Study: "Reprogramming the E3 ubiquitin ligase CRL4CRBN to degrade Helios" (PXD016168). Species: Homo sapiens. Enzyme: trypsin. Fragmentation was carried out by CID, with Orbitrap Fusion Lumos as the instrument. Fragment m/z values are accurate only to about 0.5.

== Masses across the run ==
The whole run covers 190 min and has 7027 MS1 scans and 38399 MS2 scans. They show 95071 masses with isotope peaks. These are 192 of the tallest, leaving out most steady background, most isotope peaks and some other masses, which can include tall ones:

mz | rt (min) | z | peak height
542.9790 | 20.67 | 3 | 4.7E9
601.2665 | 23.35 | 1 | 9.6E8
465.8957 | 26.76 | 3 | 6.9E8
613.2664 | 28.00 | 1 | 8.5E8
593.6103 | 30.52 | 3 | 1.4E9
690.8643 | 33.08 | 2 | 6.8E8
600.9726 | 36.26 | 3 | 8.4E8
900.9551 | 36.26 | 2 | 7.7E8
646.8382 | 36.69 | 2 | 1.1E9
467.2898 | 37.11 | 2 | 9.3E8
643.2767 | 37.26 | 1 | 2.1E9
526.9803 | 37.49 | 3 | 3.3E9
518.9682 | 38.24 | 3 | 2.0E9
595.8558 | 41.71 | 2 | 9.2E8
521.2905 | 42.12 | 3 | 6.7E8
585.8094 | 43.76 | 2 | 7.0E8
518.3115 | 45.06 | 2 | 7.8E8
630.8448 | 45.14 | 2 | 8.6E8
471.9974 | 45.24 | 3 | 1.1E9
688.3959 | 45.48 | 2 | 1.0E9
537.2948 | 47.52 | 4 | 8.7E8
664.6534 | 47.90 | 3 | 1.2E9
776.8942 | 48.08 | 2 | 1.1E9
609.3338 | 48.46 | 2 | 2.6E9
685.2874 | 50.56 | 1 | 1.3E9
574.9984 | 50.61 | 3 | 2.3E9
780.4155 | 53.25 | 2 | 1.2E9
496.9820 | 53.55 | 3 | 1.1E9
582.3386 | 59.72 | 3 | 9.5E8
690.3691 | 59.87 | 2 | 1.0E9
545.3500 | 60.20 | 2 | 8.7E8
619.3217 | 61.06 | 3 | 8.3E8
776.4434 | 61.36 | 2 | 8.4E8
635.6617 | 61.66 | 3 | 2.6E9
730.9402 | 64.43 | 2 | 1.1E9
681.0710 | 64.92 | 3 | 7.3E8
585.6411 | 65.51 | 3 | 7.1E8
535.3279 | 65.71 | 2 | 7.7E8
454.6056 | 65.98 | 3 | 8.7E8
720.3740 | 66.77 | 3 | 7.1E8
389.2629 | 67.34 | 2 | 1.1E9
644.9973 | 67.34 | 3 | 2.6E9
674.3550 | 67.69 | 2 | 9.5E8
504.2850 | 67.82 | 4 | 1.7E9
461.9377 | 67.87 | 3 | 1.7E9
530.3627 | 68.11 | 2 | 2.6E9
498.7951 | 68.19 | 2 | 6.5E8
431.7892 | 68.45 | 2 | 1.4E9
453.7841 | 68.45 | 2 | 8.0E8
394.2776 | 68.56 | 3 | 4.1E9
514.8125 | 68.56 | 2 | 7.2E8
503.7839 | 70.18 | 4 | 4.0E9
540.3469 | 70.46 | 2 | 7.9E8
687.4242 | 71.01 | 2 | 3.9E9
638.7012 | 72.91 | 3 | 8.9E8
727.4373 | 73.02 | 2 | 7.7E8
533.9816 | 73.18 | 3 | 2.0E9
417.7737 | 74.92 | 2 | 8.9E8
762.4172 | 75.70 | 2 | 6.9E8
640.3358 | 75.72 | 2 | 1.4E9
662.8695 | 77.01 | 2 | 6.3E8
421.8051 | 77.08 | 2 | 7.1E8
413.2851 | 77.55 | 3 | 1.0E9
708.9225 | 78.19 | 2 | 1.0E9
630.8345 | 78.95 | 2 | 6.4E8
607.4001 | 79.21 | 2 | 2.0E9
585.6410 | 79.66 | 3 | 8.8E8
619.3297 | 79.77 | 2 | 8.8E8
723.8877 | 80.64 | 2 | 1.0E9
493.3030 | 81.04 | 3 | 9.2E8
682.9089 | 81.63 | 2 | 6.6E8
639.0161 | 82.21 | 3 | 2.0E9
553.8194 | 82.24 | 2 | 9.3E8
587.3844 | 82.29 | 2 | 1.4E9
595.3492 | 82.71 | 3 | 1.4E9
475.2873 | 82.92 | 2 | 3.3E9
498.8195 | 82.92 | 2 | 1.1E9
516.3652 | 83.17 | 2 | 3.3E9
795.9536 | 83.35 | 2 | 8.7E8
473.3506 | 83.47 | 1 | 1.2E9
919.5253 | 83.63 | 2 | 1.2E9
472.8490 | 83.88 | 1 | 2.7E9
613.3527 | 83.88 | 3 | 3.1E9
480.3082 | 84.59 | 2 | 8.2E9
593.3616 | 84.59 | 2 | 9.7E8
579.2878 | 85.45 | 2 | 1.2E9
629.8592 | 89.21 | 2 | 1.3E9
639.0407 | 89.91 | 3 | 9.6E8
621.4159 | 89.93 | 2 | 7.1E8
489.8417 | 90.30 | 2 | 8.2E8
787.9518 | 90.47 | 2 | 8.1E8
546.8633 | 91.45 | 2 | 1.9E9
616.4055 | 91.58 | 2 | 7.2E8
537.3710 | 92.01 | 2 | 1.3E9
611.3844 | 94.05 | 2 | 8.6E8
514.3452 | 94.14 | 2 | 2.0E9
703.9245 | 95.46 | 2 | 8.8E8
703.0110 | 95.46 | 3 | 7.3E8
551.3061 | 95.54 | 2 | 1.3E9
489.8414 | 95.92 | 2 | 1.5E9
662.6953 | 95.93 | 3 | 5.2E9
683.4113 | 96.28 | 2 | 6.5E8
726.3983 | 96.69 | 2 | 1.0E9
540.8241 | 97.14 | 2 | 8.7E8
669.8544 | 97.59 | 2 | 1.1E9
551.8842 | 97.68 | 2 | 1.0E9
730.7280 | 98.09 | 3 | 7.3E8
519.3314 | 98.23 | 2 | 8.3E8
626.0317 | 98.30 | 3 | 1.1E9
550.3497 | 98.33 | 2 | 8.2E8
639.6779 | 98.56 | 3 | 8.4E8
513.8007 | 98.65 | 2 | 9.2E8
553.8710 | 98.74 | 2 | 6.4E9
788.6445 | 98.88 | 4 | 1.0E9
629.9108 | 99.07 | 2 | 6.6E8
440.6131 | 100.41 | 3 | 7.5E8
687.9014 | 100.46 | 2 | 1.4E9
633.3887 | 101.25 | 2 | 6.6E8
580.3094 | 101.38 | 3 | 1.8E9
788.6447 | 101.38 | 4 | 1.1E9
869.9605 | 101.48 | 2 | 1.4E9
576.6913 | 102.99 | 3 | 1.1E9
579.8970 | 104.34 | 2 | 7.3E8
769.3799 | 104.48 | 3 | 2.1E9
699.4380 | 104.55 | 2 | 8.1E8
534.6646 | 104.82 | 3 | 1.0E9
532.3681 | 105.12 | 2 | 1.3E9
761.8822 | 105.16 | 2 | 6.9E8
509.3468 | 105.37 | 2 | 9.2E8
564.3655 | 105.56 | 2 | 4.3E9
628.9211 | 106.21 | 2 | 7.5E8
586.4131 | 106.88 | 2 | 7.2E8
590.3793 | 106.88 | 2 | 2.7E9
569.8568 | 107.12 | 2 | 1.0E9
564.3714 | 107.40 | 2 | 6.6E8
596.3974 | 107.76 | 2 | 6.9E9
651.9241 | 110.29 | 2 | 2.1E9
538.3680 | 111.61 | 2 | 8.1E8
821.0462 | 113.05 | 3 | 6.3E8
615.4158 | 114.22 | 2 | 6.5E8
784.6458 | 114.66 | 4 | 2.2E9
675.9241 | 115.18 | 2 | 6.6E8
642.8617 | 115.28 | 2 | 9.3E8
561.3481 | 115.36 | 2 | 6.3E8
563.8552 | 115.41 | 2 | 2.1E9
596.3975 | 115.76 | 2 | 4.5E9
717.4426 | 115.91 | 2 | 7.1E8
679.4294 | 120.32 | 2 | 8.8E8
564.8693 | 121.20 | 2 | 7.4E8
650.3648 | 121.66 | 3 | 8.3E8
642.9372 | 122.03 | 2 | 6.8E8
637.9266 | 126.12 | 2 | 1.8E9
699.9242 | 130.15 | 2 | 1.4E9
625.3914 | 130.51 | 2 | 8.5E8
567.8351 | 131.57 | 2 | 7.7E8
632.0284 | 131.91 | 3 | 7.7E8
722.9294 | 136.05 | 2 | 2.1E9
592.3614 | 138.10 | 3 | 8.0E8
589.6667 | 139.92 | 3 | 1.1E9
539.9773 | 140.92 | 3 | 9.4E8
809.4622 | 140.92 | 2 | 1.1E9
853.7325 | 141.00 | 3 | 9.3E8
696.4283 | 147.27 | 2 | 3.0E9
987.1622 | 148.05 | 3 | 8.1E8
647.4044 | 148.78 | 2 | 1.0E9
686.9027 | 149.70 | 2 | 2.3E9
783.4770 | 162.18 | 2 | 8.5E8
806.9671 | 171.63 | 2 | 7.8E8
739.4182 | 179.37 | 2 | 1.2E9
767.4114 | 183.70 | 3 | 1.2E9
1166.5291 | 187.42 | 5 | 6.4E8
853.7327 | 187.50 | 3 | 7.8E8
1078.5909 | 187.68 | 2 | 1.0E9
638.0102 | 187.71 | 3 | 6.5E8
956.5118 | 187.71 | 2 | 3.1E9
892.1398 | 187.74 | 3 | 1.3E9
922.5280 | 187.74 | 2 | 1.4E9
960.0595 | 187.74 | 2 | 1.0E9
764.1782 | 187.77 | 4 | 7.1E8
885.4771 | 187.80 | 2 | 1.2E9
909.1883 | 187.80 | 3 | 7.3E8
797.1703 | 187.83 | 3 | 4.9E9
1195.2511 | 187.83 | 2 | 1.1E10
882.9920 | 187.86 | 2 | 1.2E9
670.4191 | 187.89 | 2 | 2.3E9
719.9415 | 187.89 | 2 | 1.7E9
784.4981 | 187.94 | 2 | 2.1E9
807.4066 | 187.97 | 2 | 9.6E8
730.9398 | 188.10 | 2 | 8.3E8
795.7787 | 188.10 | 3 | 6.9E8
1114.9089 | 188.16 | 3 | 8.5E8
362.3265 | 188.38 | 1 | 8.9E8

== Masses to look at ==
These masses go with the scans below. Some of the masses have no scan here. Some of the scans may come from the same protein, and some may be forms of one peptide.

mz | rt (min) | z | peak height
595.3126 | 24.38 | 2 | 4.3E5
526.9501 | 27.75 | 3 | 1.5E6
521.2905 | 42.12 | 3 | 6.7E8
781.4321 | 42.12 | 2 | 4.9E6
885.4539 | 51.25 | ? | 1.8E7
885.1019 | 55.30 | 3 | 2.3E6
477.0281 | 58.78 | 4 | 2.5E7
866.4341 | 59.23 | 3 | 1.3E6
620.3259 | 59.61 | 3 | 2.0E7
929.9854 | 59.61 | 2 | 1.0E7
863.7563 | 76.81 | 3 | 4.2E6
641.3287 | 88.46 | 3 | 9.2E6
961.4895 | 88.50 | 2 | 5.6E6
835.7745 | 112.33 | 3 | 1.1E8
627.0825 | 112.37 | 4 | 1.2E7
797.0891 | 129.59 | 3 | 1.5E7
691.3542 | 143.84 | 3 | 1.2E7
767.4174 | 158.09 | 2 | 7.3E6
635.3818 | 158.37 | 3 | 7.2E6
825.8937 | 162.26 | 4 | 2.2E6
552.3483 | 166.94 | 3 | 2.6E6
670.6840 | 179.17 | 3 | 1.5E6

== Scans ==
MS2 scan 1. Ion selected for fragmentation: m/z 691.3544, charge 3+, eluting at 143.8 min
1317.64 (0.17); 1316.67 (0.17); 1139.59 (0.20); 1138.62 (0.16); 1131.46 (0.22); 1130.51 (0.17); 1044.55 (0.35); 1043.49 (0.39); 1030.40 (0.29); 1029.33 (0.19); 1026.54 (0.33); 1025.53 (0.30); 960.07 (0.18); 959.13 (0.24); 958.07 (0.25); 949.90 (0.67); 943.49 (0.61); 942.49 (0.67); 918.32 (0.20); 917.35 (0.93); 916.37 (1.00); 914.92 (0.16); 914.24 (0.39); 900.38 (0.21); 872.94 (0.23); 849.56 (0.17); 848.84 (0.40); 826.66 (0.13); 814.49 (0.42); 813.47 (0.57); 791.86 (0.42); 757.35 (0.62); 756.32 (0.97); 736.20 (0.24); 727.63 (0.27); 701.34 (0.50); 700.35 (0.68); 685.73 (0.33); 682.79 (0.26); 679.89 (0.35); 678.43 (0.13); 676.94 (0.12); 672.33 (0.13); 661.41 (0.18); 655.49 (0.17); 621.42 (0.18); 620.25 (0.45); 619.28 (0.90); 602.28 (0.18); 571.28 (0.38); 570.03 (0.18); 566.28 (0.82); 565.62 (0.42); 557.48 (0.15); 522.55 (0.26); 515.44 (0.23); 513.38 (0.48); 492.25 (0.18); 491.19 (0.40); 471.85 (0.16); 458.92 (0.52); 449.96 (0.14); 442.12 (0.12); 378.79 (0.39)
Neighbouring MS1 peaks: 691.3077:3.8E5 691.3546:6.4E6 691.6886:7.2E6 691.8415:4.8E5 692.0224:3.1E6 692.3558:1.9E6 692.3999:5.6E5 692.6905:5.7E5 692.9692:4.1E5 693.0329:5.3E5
Best hit: [TMT6plex]-VLEELETLC[Carbamidomethyl]HQNMAR
Match confidence: very high, 99%
Alternatives: none in contention
Protein: E3 ubiquitin-protein ligase Jade-2 (JADE2, Q9NQC1)
Interpreted peaks: 378.79 is y6²⁺, 458.92 is y7²⁺, 471.85 is b6²⁺, 491.19 is y4, 513.38 is b7-H2O²⁺, 515.44 is y8²⁺, 522.55 is b7²⁺, 565.62 is y9²⁺, 570.03 is b8-H2O²⁺, 571.28 is b3, 602.28 is y5-NH3, 619.28 is y5, 620.25 is y5 M+1, 672.33 is a4, 700.35 is b4, 727.63 is b10²⁺, 756.32 is y6, 757.35 is y6 M+1, 791.86 is b11²⁺, 813.47 is b5, 848.84 is b12²⁺, 914.24 is b13²⁺, 916.37 is y7, 942.49 is b6, 949.90 is b14²⁺, 1029.33 is y8, 1043.49 is b7, 1130.51 is y9, 1138.62 is b8-H2O, 1316.67 is b9, 1317.64 is b9 M+1

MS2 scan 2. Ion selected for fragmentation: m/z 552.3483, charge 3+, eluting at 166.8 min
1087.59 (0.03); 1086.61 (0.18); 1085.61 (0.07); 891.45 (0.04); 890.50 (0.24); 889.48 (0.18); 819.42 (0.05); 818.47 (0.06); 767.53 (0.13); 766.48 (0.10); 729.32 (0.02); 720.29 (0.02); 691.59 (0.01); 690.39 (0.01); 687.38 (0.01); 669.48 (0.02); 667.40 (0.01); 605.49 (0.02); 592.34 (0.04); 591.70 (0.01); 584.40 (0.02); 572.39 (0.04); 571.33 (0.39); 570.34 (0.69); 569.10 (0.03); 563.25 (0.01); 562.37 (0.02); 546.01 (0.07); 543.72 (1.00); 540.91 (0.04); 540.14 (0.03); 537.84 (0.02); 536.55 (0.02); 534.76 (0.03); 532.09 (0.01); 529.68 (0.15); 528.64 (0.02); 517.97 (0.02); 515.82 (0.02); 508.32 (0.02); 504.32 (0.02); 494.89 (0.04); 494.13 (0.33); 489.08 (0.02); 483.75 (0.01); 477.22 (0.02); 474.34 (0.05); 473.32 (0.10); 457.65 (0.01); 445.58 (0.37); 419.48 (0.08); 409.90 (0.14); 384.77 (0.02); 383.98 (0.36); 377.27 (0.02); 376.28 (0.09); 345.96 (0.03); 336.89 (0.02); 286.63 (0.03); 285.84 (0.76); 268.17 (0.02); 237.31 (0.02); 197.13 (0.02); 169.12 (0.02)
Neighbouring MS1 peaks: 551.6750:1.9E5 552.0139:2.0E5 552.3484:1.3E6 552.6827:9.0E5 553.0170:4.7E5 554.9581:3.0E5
Best hit: [TMT6plex]-LFSLQAPVPPK[TMT6plex]
Match confidence: very high, 99%
Alternatives: none in contention
Protein: Cytosolic endo-beta-N-acetylglucosaminidase (ENGASE, Q8NFI3)
Interpreted peaks: 237.31 is y2²⁺, 285.84 is y3²⁺, 376.28 is y1, 377.27 is y1 M+1, 383.98 is y5²⁺, 409.90 is b5²⁺, 419.48 is y6²⁺, 445.58 is b6²⁺, 473.32 is y2, 494.13 is b7²⁺, 543.72 is b8²⁺, 570.34 is y3, 766.48 is y5, 818.47 is b5, 889.48 is b6, 1085.61 is b8

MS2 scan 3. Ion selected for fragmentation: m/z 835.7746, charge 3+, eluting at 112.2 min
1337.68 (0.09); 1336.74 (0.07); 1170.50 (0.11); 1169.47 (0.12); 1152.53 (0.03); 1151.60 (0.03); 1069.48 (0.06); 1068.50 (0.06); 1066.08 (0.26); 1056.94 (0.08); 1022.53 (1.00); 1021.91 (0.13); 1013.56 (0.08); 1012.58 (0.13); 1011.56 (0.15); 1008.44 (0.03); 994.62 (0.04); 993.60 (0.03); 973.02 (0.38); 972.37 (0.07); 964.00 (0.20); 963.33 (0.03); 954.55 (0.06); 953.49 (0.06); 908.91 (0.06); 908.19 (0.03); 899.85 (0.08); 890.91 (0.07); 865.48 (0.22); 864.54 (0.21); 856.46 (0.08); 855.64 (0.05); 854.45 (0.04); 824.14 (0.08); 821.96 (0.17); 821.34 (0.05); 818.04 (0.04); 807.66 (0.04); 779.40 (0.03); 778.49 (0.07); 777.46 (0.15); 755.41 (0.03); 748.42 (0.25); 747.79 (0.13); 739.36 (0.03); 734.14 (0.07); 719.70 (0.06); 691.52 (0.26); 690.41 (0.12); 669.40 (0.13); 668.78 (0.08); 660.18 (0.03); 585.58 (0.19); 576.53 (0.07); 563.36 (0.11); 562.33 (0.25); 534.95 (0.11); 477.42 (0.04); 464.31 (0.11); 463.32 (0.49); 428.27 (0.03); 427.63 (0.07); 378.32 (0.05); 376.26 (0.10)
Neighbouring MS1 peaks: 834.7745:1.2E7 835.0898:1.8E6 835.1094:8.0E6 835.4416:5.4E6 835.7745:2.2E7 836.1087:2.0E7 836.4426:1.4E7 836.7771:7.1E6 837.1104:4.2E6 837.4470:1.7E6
Best hit: [TMT6plex]-C[Carbamidomethyl]HVEVVDTPDIFSSQVSK[TMT6plex]
Match confidence: very high, 99%
Alternatives: none in contention
Protein: GTPase IMAP family member 1 (GIMAP1, Q8WWP7)
Interpreted peaks: 376.26 is y1, 378.32 is b4²⁺, 463.32 is y2, 464.31 is y2 M+1, 477.42 is b6²⁺, 534.95 is b7²⁺, 562.33 is y3, 563.36 is y3 M+1, 585.58 is b8²⁺, 668.78 is y10²⁺, 690.41 is y4, 691.52 is b10²⁺, 747.79 is b11²⁺, 755.41 is b4, 777.46 is y5, 778.49 is y5 M+1, 821.34 is b12²⁺, 854.45 is b5, 864.54 is y6, 953.49 is b6, 972.37 is b15²⁺, 993.60 is y7-H2O, 994.62 is y7-NH3, 1011.56 is y7, 1021.91 is b16²⁺, 1068.50 is b7, 1151.60 is b8-H2O, 1169.47 is b8, 1170.50 is b8 M+1, 1336.74 is y10

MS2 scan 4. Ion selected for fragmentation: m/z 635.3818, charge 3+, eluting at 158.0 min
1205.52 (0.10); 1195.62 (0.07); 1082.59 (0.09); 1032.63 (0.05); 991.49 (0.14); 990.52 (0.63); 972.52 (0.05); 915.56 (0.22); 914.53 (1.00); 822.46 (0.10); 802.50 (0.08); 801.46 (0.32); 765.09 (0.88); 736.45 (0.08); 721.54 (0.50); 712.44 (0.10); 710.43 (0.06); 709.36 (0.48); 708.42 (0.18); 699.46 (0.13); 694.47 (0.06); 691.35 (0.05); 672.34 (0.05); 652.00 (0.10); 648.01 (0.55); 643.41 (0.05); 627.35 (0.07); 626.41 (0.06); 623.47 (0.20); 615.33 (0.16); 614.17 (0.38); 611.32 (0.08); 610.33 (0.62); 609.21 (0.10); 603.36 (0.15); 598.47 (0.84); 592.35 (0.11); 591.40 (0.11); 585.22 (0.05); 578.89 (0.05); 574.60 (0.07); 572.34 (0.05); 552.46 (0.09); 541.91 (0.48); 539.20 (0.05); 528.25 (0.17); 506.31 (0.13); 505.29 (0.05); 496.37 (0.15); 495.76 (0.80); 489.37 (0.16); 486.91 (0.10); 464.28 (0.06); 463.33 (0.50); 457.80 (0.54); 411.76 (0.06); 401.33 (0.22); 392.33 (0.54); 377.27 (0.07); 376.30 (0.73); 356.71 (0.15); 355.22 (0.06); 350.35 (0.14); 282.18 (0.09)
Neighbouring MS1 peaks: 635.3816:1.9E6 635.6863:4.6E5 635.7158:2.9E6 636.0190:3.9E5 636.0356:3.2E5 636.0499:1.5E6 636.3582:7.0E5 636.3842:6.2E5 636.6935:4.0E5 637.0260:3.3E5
Best hit: [TMT6plex]-SALAASALPALVM[Oxidation]SK[TMT6plex]
Match confidence: very high, 99%
Alternatives: none in contention
Protein: Large ribosomal subunit protein uL4 (RPL4, P36578)
Interpreted peaks: 355.22 is y4²⁺, 376.30 is y1, 377.27 is y1 M+1, 392.33 is b7-H2O²⁺, 401.33 is b7²⁺, 411.76 is y5²⁺, 457.80 is b8²⁺, 463.33 is y2, 464.28 is y2 M+1, 486.91 is y7-H2O²⁺, 495.76 is y7²⁺, 506.31 is b9²⁺, 541.91 is b10²⁺, 552.46 is y8²⁺, 572.34 is b4, 578.89 is y9-H2O²⁺, 598.47 is b11²⁺, 610.33 is y3, 611.32 is y3 M+1, 643.41 is b5, 648.01 is b12²⁺, 691.35 is y4-H2O, 709.36 is y4, 710.43 is y4 M+1, 712.44 is b6-H2O or b13-H2O²⁺, 721.54 is b13²⁺, 765.09 is b14²⁺, 801.46 is b7, 802.50 is b7 M+1, 822.46 is y5, 914.53 is b8, 915.56 is b8 M+1, 972.52 is y7-H2O, 990.52 is y7, 991.49 is y7 M+1, 1082.59 is b10, 1195.62 is b11

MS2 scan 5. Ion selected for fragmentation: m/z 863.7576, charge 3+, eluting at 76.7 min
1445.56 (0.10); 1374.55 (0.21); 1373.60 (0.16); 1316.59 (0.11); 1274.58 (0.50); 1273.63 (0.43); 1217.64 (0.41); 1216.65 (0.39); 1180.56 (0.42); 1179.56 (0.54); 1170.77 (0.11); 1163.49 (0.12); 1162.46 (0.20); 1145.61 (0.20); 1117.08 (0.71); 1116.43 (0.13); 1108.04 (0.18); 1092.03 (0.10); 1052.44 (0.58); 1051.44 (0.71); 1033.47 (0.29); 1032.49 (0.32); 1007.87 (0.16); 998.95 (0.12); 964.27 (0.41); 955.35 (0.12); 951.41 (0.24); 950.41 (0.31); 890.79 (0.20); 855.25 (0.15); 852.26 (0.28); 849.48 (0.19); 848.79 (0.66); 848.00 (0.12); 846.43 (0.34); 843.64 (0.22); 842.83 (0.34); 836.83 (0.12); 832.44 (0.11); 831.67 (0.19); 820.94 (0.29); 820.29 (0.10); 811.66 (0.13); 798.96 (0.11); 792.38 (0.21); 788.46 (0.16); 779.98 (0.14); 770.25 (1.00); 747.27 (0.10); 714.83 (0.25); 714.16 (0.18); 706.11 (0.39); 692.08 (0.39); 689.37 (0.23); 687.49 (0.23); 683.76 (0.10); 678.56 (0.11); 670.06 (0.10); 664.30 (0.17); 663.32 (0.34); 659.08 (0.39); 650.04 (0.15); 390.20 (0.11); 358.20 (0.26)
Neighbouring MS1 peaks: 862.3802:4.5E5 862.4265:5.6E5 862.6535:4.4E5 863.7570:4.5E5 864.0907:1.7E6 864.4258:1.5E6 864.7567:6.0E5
Best hit: [TMT6plex]-QPYAVS[Formyl]ELAGHQTSAESWGTGR
Match confidence: high, 90%
Alternatives: none in contention
Protein: Large ribosomal subunit protein uL4 (RPL4, P36578)
Interpreted peaks: 358.20 is b1, 390.20 is y4, 659.08 is y12²⁺, 663.32 is y6, 664.30 is y6 M+1, 687.49 is y13²⁺, 689.37 is b4, 706.11 is b11²⁺, 770.25 is b12²⁺, 788.46 is b5, 792.38 is y7, 820.29 is b13²⁺, 950.41 is y9, 951.41 is y9 M+1, 964.27 is b16²⁺, 998.95 is b17-NH3²⁺ or b17-H2O²⁺, 1007.87 is b17²⁺, 1032.49 is b7, 1051.44 is y10, 1052.44 is y10 M+1, 1116.43 is y21²⁺, 1145.61 is b8, 1162.46 is y11-NH3, 1163.49 is y11-NH3 M+1, 1170.77 is b20-H2O²⁺, 1179.56 is y11 or b20²⁺, 1216.65 is b9, 1273.63 is b10, 1316.59 is y12, 1373.60 is y13

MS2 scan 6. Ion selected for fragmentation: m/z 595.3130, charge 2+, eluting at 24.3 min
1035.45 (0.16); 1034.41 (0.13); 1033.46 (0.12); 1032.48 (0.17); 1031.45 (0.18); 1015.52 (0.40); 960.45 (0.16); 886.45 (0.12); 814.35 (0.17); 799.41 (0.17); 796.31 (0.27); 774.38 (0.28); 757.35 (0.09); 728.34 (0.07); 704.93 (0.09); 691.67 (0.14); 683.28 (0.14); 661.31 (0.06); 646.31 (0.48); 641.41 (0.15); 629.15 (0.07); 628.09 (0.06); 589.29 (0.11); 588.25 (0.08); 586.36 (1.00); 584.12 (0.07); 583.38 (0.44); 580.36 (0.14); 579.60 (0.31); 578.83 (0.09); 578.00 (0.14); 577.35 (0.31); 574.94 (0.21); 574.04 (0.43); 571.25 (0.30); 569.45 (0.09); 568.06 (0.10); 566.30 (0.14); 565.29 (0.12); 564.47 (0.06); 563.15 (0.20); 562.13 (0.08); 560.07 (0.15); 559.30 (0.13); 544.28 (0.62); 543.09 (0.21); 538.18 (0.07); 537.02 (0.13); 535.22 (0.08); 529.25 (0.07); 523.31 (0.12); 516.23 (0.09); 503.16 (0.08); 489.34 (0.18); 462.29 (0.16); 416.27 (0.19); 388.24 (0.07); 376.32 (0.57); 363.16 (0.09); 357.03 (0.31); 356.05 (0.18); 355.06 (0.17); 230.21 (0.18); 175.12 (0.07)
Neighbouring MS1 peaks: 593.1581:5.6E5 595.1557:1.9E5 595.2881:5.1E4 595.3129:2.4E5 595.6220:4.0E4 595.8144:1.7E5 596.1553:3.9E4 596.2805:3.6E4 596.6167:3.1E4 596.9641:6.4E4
Best hit: [TMT6plex]-WQPSASER
Match confidence: very high, 99%
Alternatives: none in contention
Protein: Cytosolic endo-beta-N-acetylglucosaminidase (ENGASE, Q8NFI3)
Interpreted peaks: 175.12 is y1, 388.24 is a1, 416.27 is b1, 462.29 is y4, 516.23 is a2, 544.28 is b2, 586.36 is prec-H2O²⁺, 629.15 is y6-NH3, 641.41 is b3, 646.31 is y6, 728.34 is b4, 757.35 is y7-NH3, 774.38 is y7, 799.41 is b5, 886.45 is b6, 1015.52 is b7

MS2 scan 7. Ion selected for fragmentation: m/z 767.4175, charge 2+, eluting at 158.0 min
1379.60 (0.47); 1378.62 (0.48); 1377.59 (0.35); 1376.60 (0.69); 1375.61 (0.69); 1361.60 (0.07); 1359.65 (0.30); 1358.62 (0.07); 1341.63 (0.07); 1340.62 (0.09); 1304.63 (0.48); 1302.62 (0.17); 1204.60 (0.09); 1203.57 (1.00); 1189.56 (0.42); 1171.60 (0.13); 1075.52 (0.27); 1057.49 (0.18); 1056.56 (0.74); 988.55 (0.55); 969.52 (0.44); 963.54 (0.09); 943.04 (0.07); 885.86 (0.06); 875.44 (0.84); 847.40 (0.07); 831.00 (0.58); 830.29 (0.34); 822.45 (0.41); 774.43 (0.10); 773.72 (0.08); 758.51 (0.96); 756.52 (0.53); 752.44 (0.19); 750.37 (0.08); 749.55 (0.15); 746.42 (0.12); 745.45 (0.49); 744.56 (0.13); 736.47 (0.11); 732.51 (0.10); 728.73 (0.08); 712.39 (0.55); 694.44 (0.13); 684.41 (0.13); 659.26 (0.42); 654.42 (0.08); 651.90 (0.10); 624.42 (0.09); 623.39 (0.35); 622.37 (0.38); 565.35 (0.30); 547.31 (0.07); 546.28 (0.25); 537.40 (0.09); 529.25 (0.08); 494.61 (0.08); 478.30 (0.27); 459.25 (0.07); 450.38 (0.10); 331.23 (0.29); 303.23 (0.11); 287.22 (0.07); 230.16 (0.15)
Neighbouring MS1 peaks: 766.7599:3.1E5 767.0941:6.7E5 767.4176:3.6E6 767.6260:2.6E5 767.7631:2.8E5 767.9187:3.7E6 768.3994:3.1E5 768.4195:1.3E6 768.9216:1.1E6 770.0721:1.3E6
Best hit: [TMT6plex]-TFSFYLSNIGR
Match confidence: very high, 99%
Alternatives: none in contention
Protein: RNA polymerase II elongation factor ELL (ELL, P55199)
Interpreted peaks: 303.23 is a1, 331.23 is b1, 450.38 is a2, 459.25 is y4, 478.30 is b2, 529.25 is y5-NH3 or y9²⁺, 537.40 is a3, 546.28 is y5, 565.35 is b3, 659.26 is y6, 684.41 is a4, 694.44 is b4-H2O, 712.39 is b4, 758.51 is prec-H2O²⁺, 822.45 is y7, 847.40 is a5, 875.44 is b5, 969.52 is y8, 988.55 is b6, 1056.56 is y9, 1057.49 is y9 M+1, 1075.52 is b7, 1171.60 is b8-H2O, 1189.56 is b8, 1203.57 is y10, 1204.60 is y10 M+1, 1302.62 is b9, 1359.65 is b10

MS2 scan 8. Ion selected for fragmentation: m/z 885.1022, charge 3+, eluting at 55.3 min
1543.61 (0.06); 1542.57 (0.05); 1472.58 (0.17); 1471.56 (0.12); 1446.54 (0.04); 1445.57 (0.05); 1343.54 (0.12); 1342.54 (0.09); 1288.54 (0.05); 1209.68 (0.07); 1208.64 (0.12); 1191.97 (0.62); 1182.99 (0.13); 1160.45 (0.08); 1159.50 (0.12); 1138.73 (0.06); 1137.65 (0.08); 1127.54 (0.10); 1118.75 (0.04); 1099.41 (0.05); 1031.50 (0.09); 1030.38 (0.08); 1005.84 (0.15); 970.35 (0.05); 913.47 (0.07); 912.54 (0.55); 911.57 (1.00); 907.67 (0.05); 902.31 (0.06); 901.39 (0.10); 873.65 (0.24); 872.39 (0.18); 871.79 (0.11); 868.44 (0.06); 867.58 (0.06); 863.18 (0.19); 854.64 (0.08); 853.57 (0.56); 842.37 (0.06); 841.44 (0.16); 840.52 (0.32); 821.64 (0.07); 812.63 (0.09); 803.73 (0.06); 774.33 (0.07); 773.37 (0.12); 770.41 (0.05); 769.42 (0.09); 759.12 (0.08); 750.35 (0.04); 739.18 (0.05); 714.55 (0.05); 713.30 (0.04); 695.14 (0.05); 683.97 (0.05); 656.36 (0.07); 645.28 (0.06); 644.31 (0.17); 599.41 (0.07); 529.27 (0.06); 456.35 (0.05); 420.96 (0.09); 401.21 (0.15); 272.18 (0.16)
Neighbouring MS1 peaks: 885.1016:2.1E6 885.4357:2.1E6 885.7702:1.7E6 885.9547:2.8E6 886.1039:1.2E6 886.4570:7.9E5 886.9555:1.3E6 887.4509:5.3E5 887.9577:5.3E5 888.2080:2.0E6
Best hit: [TMT6plex]-QLQGLAAPEAGTQEEQEDQEPR
Match confidence: very high, 99%
Alternatives: none in contention
Protein: Cytosolic endo-beta-N-acetylglucosaminidase (ENGASE, Q8NFI3)
Interpreted peaks: 272.18 is y2, 401.21 is y3, 420.96 is b6²⁺, 529.27 is y4, 599.41 is b3, 644.31 is y5, 645.28 is y5 M+1, 656.36 is b4, 683.97 is b12²⁺, 759.12 is y13²⁺, 769.42 is b5, 770.41 is b5 M+1, 773.37 is y6, 774.33 is y6 M+1, 812.63 is b14²⁺, 840.52 is b6, 841.44 is b6 M+1, 871.79 is y15²⁺, 901.39 is y7, 902.31 is y7 M+1, 907.67 is y16²⁺, 911.57 is b7, 912.54 is b7 M+1, 1005.84 is b17²⁺, 1030.38 is y8, 1127.54 is b19²⁺, 1137.65 is b9, 1138.73 is b9 M+1, 1159.50 is y9, 1160.45 is y9 M+1, 1191.97 is b20²⁺, 1208.64 is b10, 1209.68 is b10 M+1, 1445.57 is y12, 1446.54 is y12 M+1

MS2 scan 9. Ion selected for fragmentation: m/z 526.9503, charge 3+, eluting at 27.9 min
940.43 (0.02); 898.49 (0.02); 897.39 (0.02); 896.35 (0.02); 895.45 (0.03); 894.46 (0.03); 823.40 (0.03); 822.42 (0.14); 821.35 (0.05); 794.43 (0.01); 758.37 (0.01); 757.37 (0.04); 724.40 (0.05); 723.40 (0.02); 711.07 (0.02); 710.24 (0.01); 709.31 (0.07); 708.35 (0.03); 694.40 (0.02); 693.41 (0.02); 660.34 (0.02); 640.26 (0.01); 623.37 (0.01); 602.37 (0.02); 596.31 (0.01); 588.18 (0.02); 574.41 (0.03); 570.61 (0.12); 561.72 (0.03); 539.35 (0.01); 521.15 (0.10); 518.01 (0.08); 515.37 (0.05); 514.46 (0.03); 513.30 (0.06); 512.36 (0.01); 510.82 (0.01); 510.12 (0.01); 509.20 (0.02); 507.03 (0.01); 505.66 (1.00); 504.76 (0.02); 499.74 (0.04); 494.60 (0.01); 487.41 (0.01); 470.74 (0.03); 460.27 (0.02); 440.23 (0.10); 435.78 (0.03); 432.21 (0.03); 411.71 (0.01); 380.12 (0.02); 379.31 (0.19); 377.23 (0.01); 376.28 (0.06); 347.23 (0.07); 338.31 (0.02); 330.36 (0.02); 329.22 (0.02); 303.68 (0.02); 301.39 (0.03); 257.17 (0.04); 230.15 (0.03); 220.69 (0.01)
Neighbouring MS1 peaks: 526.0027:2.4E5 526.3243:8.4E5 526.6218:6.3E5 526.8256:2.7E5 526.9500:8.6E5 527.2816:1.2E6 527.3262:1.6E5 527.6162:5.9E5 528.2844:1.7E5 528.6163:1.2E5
Best hit: [TMT6plex]-SN[Deamidated]YNLPM[Oxidation]HK[TMT6plex]
Match confidence: high, 90%
Alternatives: [TMT6plex]-SNYN[Deamidated]LPM[Oxidation]HK[TMT6plex] - very low, 5%
Protein: Large ribosomal subunit protein uL4 (RPL4, P36578)
Interpreted peaks, assuming the first: 257.17 is y2²⁺, 376.28 is y1, 377.23 is y1 M+1, 379.31 is y4²⁺, 432.21 is b2, 435.78 is y5²⁺, 460.27 is b6²⁺, 513.30 is y2, 514.46 is y2 M+1, 521.15 is prec-H2O³⁺, 574.41 is y7²⁺, 602.37 is b8²⁺, 709.31 is b4, 710.24 is b4 M+1, 757.37 is y4, 758.37 is y4 M+1, 822.42 is b5, 823.40 is b5 M+1

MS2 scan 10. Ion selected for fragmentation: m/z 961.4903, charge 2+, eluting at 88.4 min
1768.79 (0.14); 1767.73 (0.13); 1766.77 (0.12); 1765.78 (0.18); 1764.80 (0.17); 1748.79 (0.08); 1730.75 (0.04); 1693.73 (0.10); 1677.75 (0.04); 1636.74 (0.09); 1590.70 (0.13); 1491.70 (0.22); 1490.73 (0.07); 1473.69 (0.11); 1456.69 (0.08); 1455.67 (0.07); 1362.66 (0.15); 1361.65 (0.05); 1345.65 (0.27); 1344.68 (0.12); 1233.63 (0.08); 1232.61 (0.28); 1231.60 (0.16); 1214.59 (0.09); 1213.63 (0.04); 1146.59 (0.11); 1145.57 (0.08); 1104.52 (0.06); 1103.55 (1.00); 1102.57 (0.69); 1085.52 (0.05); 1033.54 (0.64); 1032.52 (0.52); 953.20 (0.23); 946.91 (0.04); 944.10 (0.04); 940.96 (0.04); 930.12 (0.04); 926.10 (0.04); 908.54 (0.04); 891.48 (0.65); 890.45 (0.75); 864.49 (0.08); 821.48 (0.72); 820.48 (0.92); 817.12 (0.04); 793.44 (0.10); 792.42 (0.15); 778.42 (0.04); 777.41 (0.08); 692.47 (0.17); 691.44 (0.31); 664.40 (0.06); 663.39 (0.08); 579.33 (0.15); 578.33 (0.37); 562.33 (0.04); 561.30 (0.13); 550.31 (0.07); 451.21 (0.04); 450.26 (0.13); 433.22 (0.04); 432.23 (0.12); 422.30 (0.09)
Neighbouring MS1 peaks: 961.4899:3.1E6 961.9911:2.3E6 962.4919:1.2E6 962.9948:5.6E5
Best hit: [TMT6plex]-GYQLEPDLSEEVSAR
Match confidence: very high, 99%
Alternatives: none in contention
Protein: Sentrin-specific protease 2 (SENP2, Q9HC62)
Interpreted peaks: 422.30 is a2, 432.23 is y4 or b2-H2O, 450.26 is b2, 451.21 is b2 M+1, 550.31 is a3, 561.30 is y5 or b3-NH3, 578.33 is b3, 579.33 is b3 M+1, 663.39 is a4, 691.44 is b4, 692.47 is b4 M+1, 777.41 is y7, 778.42 is y7 M+1, 792.42 is a5, 820.48 is b5, 890.45 is y8, 1032.52 is b7, 1085.52 is y10-NH3, 1102.57 is y10, 1145.57 is b8, 1213.63 is y11-H2O, 1214.59 is b9-H2O or y11-NH3, 1231.60 is y11, 1232.61 is b9, 1233.63 is b9 M+1, 1344.68 is y12, 1361.65 is b10, 1455.67 is y13-NH3, 1473.69 is b11-NH3, 1490.73 is b11, 1730.75 is b14-NH3

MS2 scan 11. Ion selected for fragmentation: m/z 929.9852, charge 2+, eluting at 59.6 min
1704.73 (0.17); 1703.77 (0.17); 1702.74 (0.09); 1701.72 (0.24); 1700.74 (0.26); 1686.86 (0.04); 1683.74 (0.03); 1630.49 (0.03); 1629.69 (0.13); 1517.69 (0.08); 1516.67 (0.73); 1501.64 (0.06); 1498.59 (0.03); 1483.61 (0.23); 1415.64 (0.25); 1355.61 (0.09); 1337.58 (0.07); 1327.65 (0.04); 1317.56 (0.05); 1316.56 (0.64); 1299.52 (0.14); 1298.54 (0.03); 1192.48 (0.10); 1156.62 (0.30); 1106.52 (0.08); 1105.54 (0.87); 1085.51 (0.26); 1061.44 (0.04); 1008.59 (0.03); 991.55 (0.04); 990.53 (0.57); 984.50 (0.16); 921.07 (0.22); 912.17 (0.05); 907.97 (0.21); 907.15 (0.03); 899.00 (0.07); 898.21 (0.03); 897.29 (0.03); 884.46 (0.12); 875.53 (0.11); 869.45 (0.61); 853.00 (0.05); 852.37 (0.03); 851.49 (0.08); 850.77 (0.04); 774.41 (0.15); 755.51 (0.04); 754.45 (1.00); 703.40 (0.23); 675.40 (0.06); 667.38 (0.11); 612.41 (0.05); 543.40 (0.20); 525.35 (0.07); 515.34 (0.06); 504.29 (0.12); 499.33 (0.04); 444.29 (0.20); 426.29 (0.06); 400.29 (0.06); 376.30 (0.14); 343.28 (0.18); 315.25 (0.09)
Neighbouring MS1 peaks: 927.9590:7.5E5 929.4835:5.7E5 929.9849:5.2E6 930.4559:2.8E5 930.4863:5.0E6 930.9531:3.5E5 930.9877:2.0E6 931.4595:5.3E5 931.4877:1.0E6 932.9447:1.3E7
Best hit: [TMT6plex]-ITVC[Carbamidomethyl]ATDDSYQK[TMT6plex]
Match confidence: very high, 99%
Alternatives: none in contention
Protein: RNA polymerase II elongation factor ELL (ELL, P55199)
Interpreted peaks: 315.25 is a1, 343.28 is b1, 376.30 is y1, 426.29 is b2-H2O, 444.29 is b2, 504.29 is y2, 515.34 is a3, 525.35 is b3-H2O, 543.40 is b3, 667.38 is y3, 675.40 is a4, 703.40 is b4, 754.45 is y4, 755.51 is y4 M+1, 774.41 is b5, 851.49 is y5-H2O, 869.45 is y5, 875.53 is b6, 921.07 is prec-H2O²⁺, 984.50 is y6, 990.53 is b7, 991.55 is b7 M+1, 1085.51 is y7, 1105.54 is b8, 1106.52 is b8 M+1, 1156.62 is y8, 1192.48 is b9, 1298.54 is y9-H2O, 1299.52 is y9-NH3, 1316.56 is y9, 1317.56 is y9 M+1, 1327.65 is a10, 1337.58 is b10-H2O, 1355.61 is b10, 1415.64 is y10, 1483.61 is b11, 1516.67 is y11, 1517.69 is y11 M+1

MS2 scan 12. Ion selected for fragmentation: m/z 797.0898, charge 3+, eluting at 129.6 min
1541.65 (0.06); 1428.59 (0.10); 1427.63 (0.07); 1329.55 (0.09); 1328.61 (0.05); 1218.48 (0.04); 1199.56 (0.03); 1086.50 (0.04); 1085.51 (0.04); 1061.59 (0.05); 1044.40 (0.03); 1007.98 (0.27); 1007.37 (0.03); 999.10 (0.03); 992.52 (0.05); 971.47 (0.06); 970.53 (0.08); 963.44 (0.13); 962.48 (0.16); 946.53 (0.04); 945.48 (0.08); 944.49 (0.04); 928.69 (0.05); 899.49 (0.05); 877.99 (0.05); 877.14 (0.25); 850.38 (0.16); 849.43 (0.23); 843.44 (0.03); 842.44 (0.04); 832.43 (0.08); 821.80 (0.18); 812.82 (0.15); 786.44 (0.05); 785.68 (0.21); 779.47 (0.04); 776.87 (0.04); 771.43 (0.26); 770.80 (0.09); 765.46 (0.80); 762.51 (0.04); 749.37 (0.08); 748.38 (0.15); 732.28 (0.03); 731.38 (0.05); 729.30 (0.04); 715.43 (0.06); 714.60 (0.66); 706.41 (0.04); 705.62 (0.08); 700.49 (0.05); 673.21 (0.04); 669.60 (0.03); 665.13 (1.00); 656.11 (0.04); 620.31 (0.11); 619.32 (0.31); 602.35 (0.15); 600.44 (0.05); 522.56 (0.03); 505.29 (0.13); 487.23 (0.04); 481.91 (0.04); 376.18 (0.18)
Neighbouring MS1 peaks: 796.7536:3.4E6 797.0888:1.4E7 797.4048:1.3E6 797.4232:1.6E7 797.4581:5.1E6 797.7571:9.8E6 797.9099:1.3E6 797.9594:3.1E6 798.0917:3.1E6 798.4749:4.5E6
Best hit: [TMT6plex]-GVLDDLQDNEVLTENEK[TMT6plex]
Match confidence: very high, 99%
Alternatives: none in contention
Protein: Caspase recruitment domain-containing protein 8 (CARD8, Q9Y2G2)
Interpreted peaks: 376.18 is y1, 481.91 is y6²⁺, 487.23 is y2-H2O, 505.29 is y2, 600.44 is b9²⁺, 602.35 is y3-NH3, 619.32 is y3, 620.31 is y3 M+1, 665.13 is b10²⁺, 705.62 is b11-H2O²⁺, 714.60 is b11²⁺, 729.30 is b5, 731.38 is y4-NH3, 748.38 is y4, 749.37 is y4 M+1, 765.46 is y11-H2O²⁺, 770.80 is b12²⁺, 821.80 is b13²⁺ or y12-H2O²⁺, 832.43 is y5-NH3, 842.44 is b6, 849.43 is y5, 850.38 is y5 M+1, 877.14 is b14-H2O²⁺, 944.49 is y6-H2O, 945.48 is y6-NH3, 946.53 is y6-NH3 M+1, 962.48 is y6, 970.53 is b7, 971.47 is b7 M+1, 1007.98 is b16²⁺, 1061.59 is y7, 1085.51 is b8, 1199.56 is b9, 1328.61 is b10, 1427.63 is b11

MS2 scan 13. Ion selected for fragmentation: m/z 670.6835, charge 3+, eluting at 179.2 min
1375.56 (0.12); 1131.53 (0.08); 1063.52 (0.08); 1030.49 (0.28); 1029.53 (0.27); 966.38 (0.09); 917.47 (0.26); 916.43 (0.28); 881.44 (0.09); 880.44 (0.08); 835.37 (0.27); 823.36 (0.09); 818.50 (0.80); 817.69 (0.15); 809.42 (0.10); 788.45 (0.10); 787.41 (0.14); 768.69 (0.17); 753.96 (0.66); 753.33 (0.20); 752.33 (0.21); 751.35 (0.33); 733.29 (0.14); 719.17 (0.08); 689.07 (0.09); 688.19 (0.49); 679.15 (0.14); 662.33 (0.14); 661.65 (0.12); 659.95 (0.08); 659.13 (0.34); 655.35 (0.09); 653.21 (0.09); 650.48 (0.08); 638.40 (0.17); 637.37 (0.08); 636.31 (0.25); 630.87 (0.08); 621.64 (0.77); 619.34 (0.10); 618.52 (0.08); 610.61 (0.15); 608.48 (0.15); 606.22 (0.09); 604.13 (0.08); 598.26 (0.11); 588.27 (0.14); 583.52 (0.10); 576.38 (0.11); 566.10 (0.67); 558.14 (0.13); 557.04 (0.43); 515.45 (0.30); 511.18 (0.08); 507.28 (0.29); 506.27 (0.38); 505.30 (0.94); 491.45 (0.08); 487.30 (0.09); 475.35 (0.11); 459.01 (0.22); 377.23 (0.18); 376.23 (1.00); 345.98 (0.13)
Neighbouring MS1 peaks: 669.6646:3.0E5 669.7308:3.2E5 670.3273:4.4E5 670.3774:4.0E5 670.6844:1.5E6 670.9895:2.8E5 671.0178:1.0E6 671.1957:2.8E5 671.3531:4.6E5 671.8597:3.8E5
Best hit: [TMT6plex]-TDDLLELTEDMEK[TMT6plex]
Match confidence: very high, 99%
Alternatives: none in contention
Protein: Sentrin-specific protease 2 (SENP2, Q9HC62)
Interpreted peaks: 376.23 is y1, 377.23 is y1 M+1, 459.01 is b6²⁺, 487.30 is y2-H2O, 491.45 is y6²⁺, 505.30 is y2, 506.27 is y2 M+1, 515.45 is b7²⁺, 557.04 is b8-H2O²⁺, 566.10 is b8²⁺, 619.34 is y3-NH3, 621.64 is b9-H2O²⁺, 636.31 is y3, 637.37 is y3 M+1, 688.19 is b10²⁺, 733.29 is y4-H2O, 751.35 is y4, 752.33 is y4 M+1, 787.41 is b5, 880.44 is y5, 916.43 is b6, 1029.53 is b7

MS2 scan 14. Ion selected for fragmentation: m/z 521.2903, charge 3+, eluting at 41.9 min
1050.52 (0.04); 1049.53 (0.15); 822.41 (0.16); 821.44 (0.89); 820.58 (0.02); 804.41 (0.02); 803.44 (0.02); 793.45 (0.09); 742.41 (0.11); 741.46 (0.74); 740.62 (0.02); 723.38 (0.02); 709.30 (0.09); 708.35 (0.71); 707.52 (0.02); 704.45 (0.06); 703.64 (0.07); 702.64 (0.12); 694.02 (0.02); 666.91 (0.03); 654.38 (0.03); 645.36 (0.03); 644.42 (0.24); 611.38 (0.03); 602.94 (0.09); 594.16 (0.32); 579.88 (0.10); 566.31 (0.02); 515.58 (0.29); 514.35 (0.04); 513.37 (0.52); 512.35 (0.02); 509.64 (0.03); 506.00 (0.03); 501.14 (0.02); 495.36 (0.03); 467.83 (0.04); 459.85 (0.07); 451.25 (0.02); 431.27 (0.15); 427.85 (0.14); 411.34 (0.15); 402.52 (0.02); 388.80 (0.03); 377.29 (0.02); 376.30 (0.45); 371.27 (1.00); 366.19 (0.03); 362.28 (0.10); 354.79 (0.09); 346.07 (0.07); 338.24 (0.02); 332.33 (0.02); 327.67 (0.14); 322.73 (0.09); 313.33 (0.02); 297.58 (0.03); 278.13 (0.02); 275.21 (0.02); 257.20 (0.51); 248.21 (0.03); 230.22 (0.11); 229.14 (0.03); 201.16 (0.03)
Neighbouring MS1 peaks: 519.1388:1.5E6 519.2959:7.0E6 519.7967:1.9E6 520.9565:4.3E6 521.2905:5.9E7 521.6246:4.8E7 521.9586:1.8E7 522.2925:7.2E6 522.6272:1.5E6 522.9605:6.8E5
Against scan 9, the neutral mass is about 16.98 Da lighter. Recurring here: that scan's b6²⁺, y1, y2 and y2²⁺. Shifted by that mass, divided by the ion's charge: scan 9's b8²⁺ to 594.16, y4²⁺ to 371.27.
Best hit: [TMT6plex]-SNYNLPMHK[TMT6plex]
Match confidence: very high, 99%
Alternatives: none in contention
Protein: Large ribosomal subunit protein uL4 (RPL4, P36578)
Interpreted peaks: 257.20 is y2²⁺, 322.73 is y3²⁺, 354.79 is b4²⁺, 371.27 is y4²⁺, 376.30 is y1, 377.29 is y1 M+1, 411.34 is b5²⁺, 427.85 is y5²⁺, 431.27 is b2, 459.85 is b6²⁺, 495.36 is y2-H2O, 513.37 is y2, 514.35 is y2 M+1, 515.58 is prec-H2O³⁺, 594.16 is b8²⁺, 644.42 is y3, 645.36 is y3 M+1, 708.35 is b4, 709.30 is b4 M+1, 741.46 is y4, 742.41 is y4 M+1, 821.44 is b5, 822.41 is b5 M+1, 1049.53 is b7, 1050.52 is b7 M+1

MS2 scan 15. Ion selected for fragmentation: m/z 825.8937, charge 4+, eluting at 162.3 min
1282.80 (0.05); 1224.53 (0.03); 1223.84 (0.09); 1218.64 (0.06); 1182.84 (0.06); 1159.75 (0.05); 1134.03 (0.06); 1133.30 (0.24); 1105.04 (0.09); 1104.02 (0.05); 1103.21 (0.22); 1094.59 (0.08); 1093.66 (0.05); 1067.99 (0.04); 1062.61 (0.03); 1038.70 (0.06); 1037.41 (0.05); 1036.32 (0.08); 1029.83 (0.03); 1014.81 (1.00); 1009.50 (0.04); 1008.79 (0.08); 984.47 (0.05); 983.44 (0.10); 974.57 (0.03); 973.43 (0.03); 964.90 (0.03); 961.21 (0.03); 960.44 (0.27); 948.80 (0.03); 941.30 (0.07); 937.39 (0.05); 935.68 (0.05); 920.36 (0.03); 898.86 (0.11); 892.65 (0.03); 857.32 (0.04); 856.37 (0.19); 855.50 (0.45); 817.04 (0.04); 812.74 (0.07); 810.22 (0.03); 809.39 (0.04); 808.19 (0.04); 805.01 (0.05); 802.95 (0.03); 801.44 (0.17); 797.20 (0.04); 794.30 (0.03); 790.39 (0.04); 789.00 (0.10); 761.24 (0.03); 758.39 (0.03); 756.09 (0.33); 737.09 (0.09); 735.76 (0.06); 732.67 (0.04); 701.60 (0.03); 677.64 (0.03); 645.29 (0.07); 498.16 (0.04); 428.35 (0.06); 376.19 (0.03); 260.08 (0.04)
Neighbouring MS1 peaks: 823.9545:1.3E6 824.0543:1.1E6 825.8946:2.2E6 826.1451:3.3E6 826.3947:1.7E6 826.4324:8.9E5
Best hit: VC[Carbamidomethyl]YGQEEAVGPWYHLSAQEIQPLFGEHR
Match confidence: very high, 99%
Alternatives: none in contention
Protein: Cytosolic endo-beta-N-acetylglucosaminidase (ENGASE, Q8NFI3)
Interpreted peaks: 260.08 is b2, 498.16 is y4, 645.29 is y5, 737.09 is b6, 756.09 is y19³⁺, 758.39 is y6, 789.00 is y20³⁺, 855.50 is y7, 856.37 is y7 M+1, 898.86 is y23³⁺, 920.36 is b8-NH3, 937.39 is b8, 960.44 is y25³⁺, 983.44 is y8, 984.47 is y8 M+1, 1008.79 is y26-H2O³⁺ or y26-NH3³⁺, 1014.81 is y26³⁺, 1036.32 is b9, 1037.41 is b9 M+1, 1103.21 is b19²⁺, 1105.04 is y18²⁺, 1133.30 is y19²⁺, 1182.84 is y20²⁺, 1223.84 is b21²⁺, 1282.80 is y22²⁺

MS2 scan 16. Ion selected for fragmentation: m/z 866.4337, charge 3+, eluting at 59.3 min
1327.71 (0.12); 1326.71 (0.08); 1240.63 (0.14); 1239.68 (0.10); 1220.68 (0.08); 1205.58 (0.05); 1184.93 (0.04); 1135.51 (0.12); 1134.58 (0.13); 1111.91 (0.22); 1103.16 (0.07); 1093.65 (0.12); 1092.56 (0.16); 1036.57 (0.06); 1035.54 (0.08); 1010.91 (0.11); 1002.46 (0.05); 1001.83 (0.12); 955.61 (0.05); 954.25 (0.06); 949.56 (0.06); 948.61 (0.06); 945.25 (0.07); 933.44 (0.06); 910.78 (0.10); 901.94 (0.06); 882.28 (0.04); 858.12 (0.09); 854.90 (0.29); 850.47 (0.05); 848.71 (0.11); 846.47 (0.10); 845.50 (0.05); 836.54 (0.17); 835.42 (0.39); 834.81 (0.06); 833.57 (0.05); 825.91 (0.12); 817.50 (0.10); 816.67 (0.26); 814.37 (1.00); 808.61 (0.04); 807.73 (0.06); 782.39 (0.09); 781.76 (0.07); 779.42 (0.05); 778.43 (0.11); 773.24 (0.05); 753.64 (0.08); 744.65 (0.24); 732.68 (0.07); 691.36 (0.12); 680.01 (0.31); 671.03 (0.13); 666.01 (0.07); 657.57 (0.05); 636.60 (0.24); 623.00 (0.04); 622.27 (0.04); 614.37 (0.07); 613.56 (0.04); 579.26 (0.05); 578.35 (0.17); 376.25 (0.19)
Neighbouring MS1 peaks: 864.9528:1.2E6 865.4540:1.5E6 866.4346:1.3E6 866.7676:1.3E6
Best hit: [TMT6plex]-ASTNNESSNHSFGSLGSLSDK[TMT6plex]
Match confidence: very high, 99%
Alternatives: none in contention
Protein: Serine/threonine-protein kinase tousled-like 1 (TLK1, Q9UKI8)
Interpreted peaks: 376.25 is y1, 578.35 is y3, 579.26 is y3 M+1, 636.60 is b10²⁺, 671.03 is b11-H2O²⁺, 680.01 is b11²⁺, 691.36 is y4, 753.64 is b12²⁺, 778.43 is y5, 779.42 is y5 M+1, 781.76 is b13²⁺, 835.42 is y6, 836.54 is y6 M+1, 846.47 is b6, 910.78 is b16²⁺, 933.44 is b7, 948.61 is y7, 1002.46 is b8-H2O, 1010.91 is b18²⁺, 1035.54 is y8, 1036.57 is y8 M+1, 1092.56 is y9, 1093.65 is y9 M+1, 1111.91 is b20²⁺, 1134.58 is b9, 1135.51 is b9 M+1, 1239.68 is y10, 1326.71 is y11

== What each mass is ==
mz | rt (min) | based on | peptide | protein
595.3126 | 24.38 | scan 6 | [TMT6plex]-WQPSASER | ENGASE
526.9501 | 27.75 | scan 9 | [TMT6plex]-SN[Deamidated]YNLPM[Oxidation]HK[TMT6plex] (site uncertain) | RPL4
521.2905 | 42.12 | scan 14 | [TMT6plex]-SNYNLPMHK[TMT6plex] | RPL4
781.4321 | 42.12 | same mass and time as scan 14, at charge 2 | [TMT6plex]-SNYNLPMHK[TMT6plex] | RPL4
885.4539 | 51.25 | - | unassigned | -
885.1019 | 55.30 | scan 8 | [TMT6plex]-QLQGLAAPEAGTQEEQEDQEPR | ENGASE
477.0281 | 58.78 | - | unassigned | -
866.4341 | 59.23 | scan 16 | [TMT6plex]-ASTNNESSNHSFGSLGSLSDK[TMT6plex] | TLK1
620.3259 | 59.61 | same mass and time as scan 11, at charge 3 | [TMT6plex]-ITVC[Carbamidomethyl]ATDDSYQK[TMT6plex] | ELL
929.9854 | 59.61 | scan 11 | [TMT6plex]-ITVC[Carbamidomethyl]ATDDSYQK[TMT6plex] | ELL
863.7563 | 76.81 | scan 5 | [TMT6plex]-QPYAVS[Formyl]ELAGHQTSAESWGTGR | RPL4
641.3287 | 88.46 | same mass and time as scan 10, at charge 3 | [TMT6plex]-GYQLEPDLSEEVSAR | SENP2
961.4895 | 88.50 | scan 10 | [TMT6plex]-GYQLEPDLSEEVSAR | SENP2
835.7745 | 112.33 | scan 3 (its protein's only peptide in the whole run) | [TMT6plex]-C[Carbamidomethyl]HVEVVDTPDIFSSQVSK[TMT6plex] | GIMAP1 (rests on one peptide)
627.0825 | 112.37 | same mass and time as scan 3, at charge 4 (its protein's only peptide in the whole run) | [TMT6plex]-C[Carbamidomethyl]HVEVVDTPDIFSSQVSK[TMT6plex] | GIMAP1 (rests on one peptide)
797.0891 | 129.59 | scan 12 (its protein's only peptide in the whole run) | [TMT6plex]-GVLDDLQDNEVLTENEK[TMT6plex] | CARD8 (rests on one peptide)
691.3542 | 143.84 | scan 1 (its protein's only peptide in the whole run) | [TMT6plex]-VLEELETLC[Carbamidomethyl]HQNMAR | JADE2 (rests on one peptide)
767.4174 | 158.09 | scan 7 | [TMT6plex]-TFSFYLSNIGR | ELL
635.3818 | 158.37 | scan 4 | [TMT6plex]-SALAASALPALVM[Oxidation]SK[TMT6plex] | RPL4
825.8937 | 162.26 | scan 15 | VC[Carbamidomethyl]YGQEEAVGPWYHLSAQEIQPLFGEHR | ENGASE
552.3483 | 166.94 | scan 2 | [TMT6plex]-LFSLQAPVPPK[TMT6plex] | ENGASE
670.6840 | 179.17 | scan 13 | [TMT6plex]-TDDLLELTEDMEK[TMT6plex] | SENP2

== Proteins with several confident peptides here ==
- Scans 2, 6, 8 and 15: 4 peptides of Cytosolic endo-beta-N-acetylglucosaminidase (ENGASE, Q8NFI3). These scans cover residues 19-40, 413-440, 482-492 and 629-636 of its 743 residues.
- Scans 4, 5, 9 and 14: 3 peptides of Large ribosomal subunit protein uL4 (RPL4, P36578). These scans cover residues 50-71, 126-140 and 275-283 of its 427 residues.
- Scans 7 and 11: 2 peptides of RNA polymerase II elongation factor ELL (ELL, P55199). These scans cover residues 76-86 and 118-129 of its 621 residues.
- Scans 10 and 13: 2 peptides of Sentrin-specific protease 2 (SENP2, Q9HC62). These scans cover residues 314-328 and 362-374 of its 589 residues.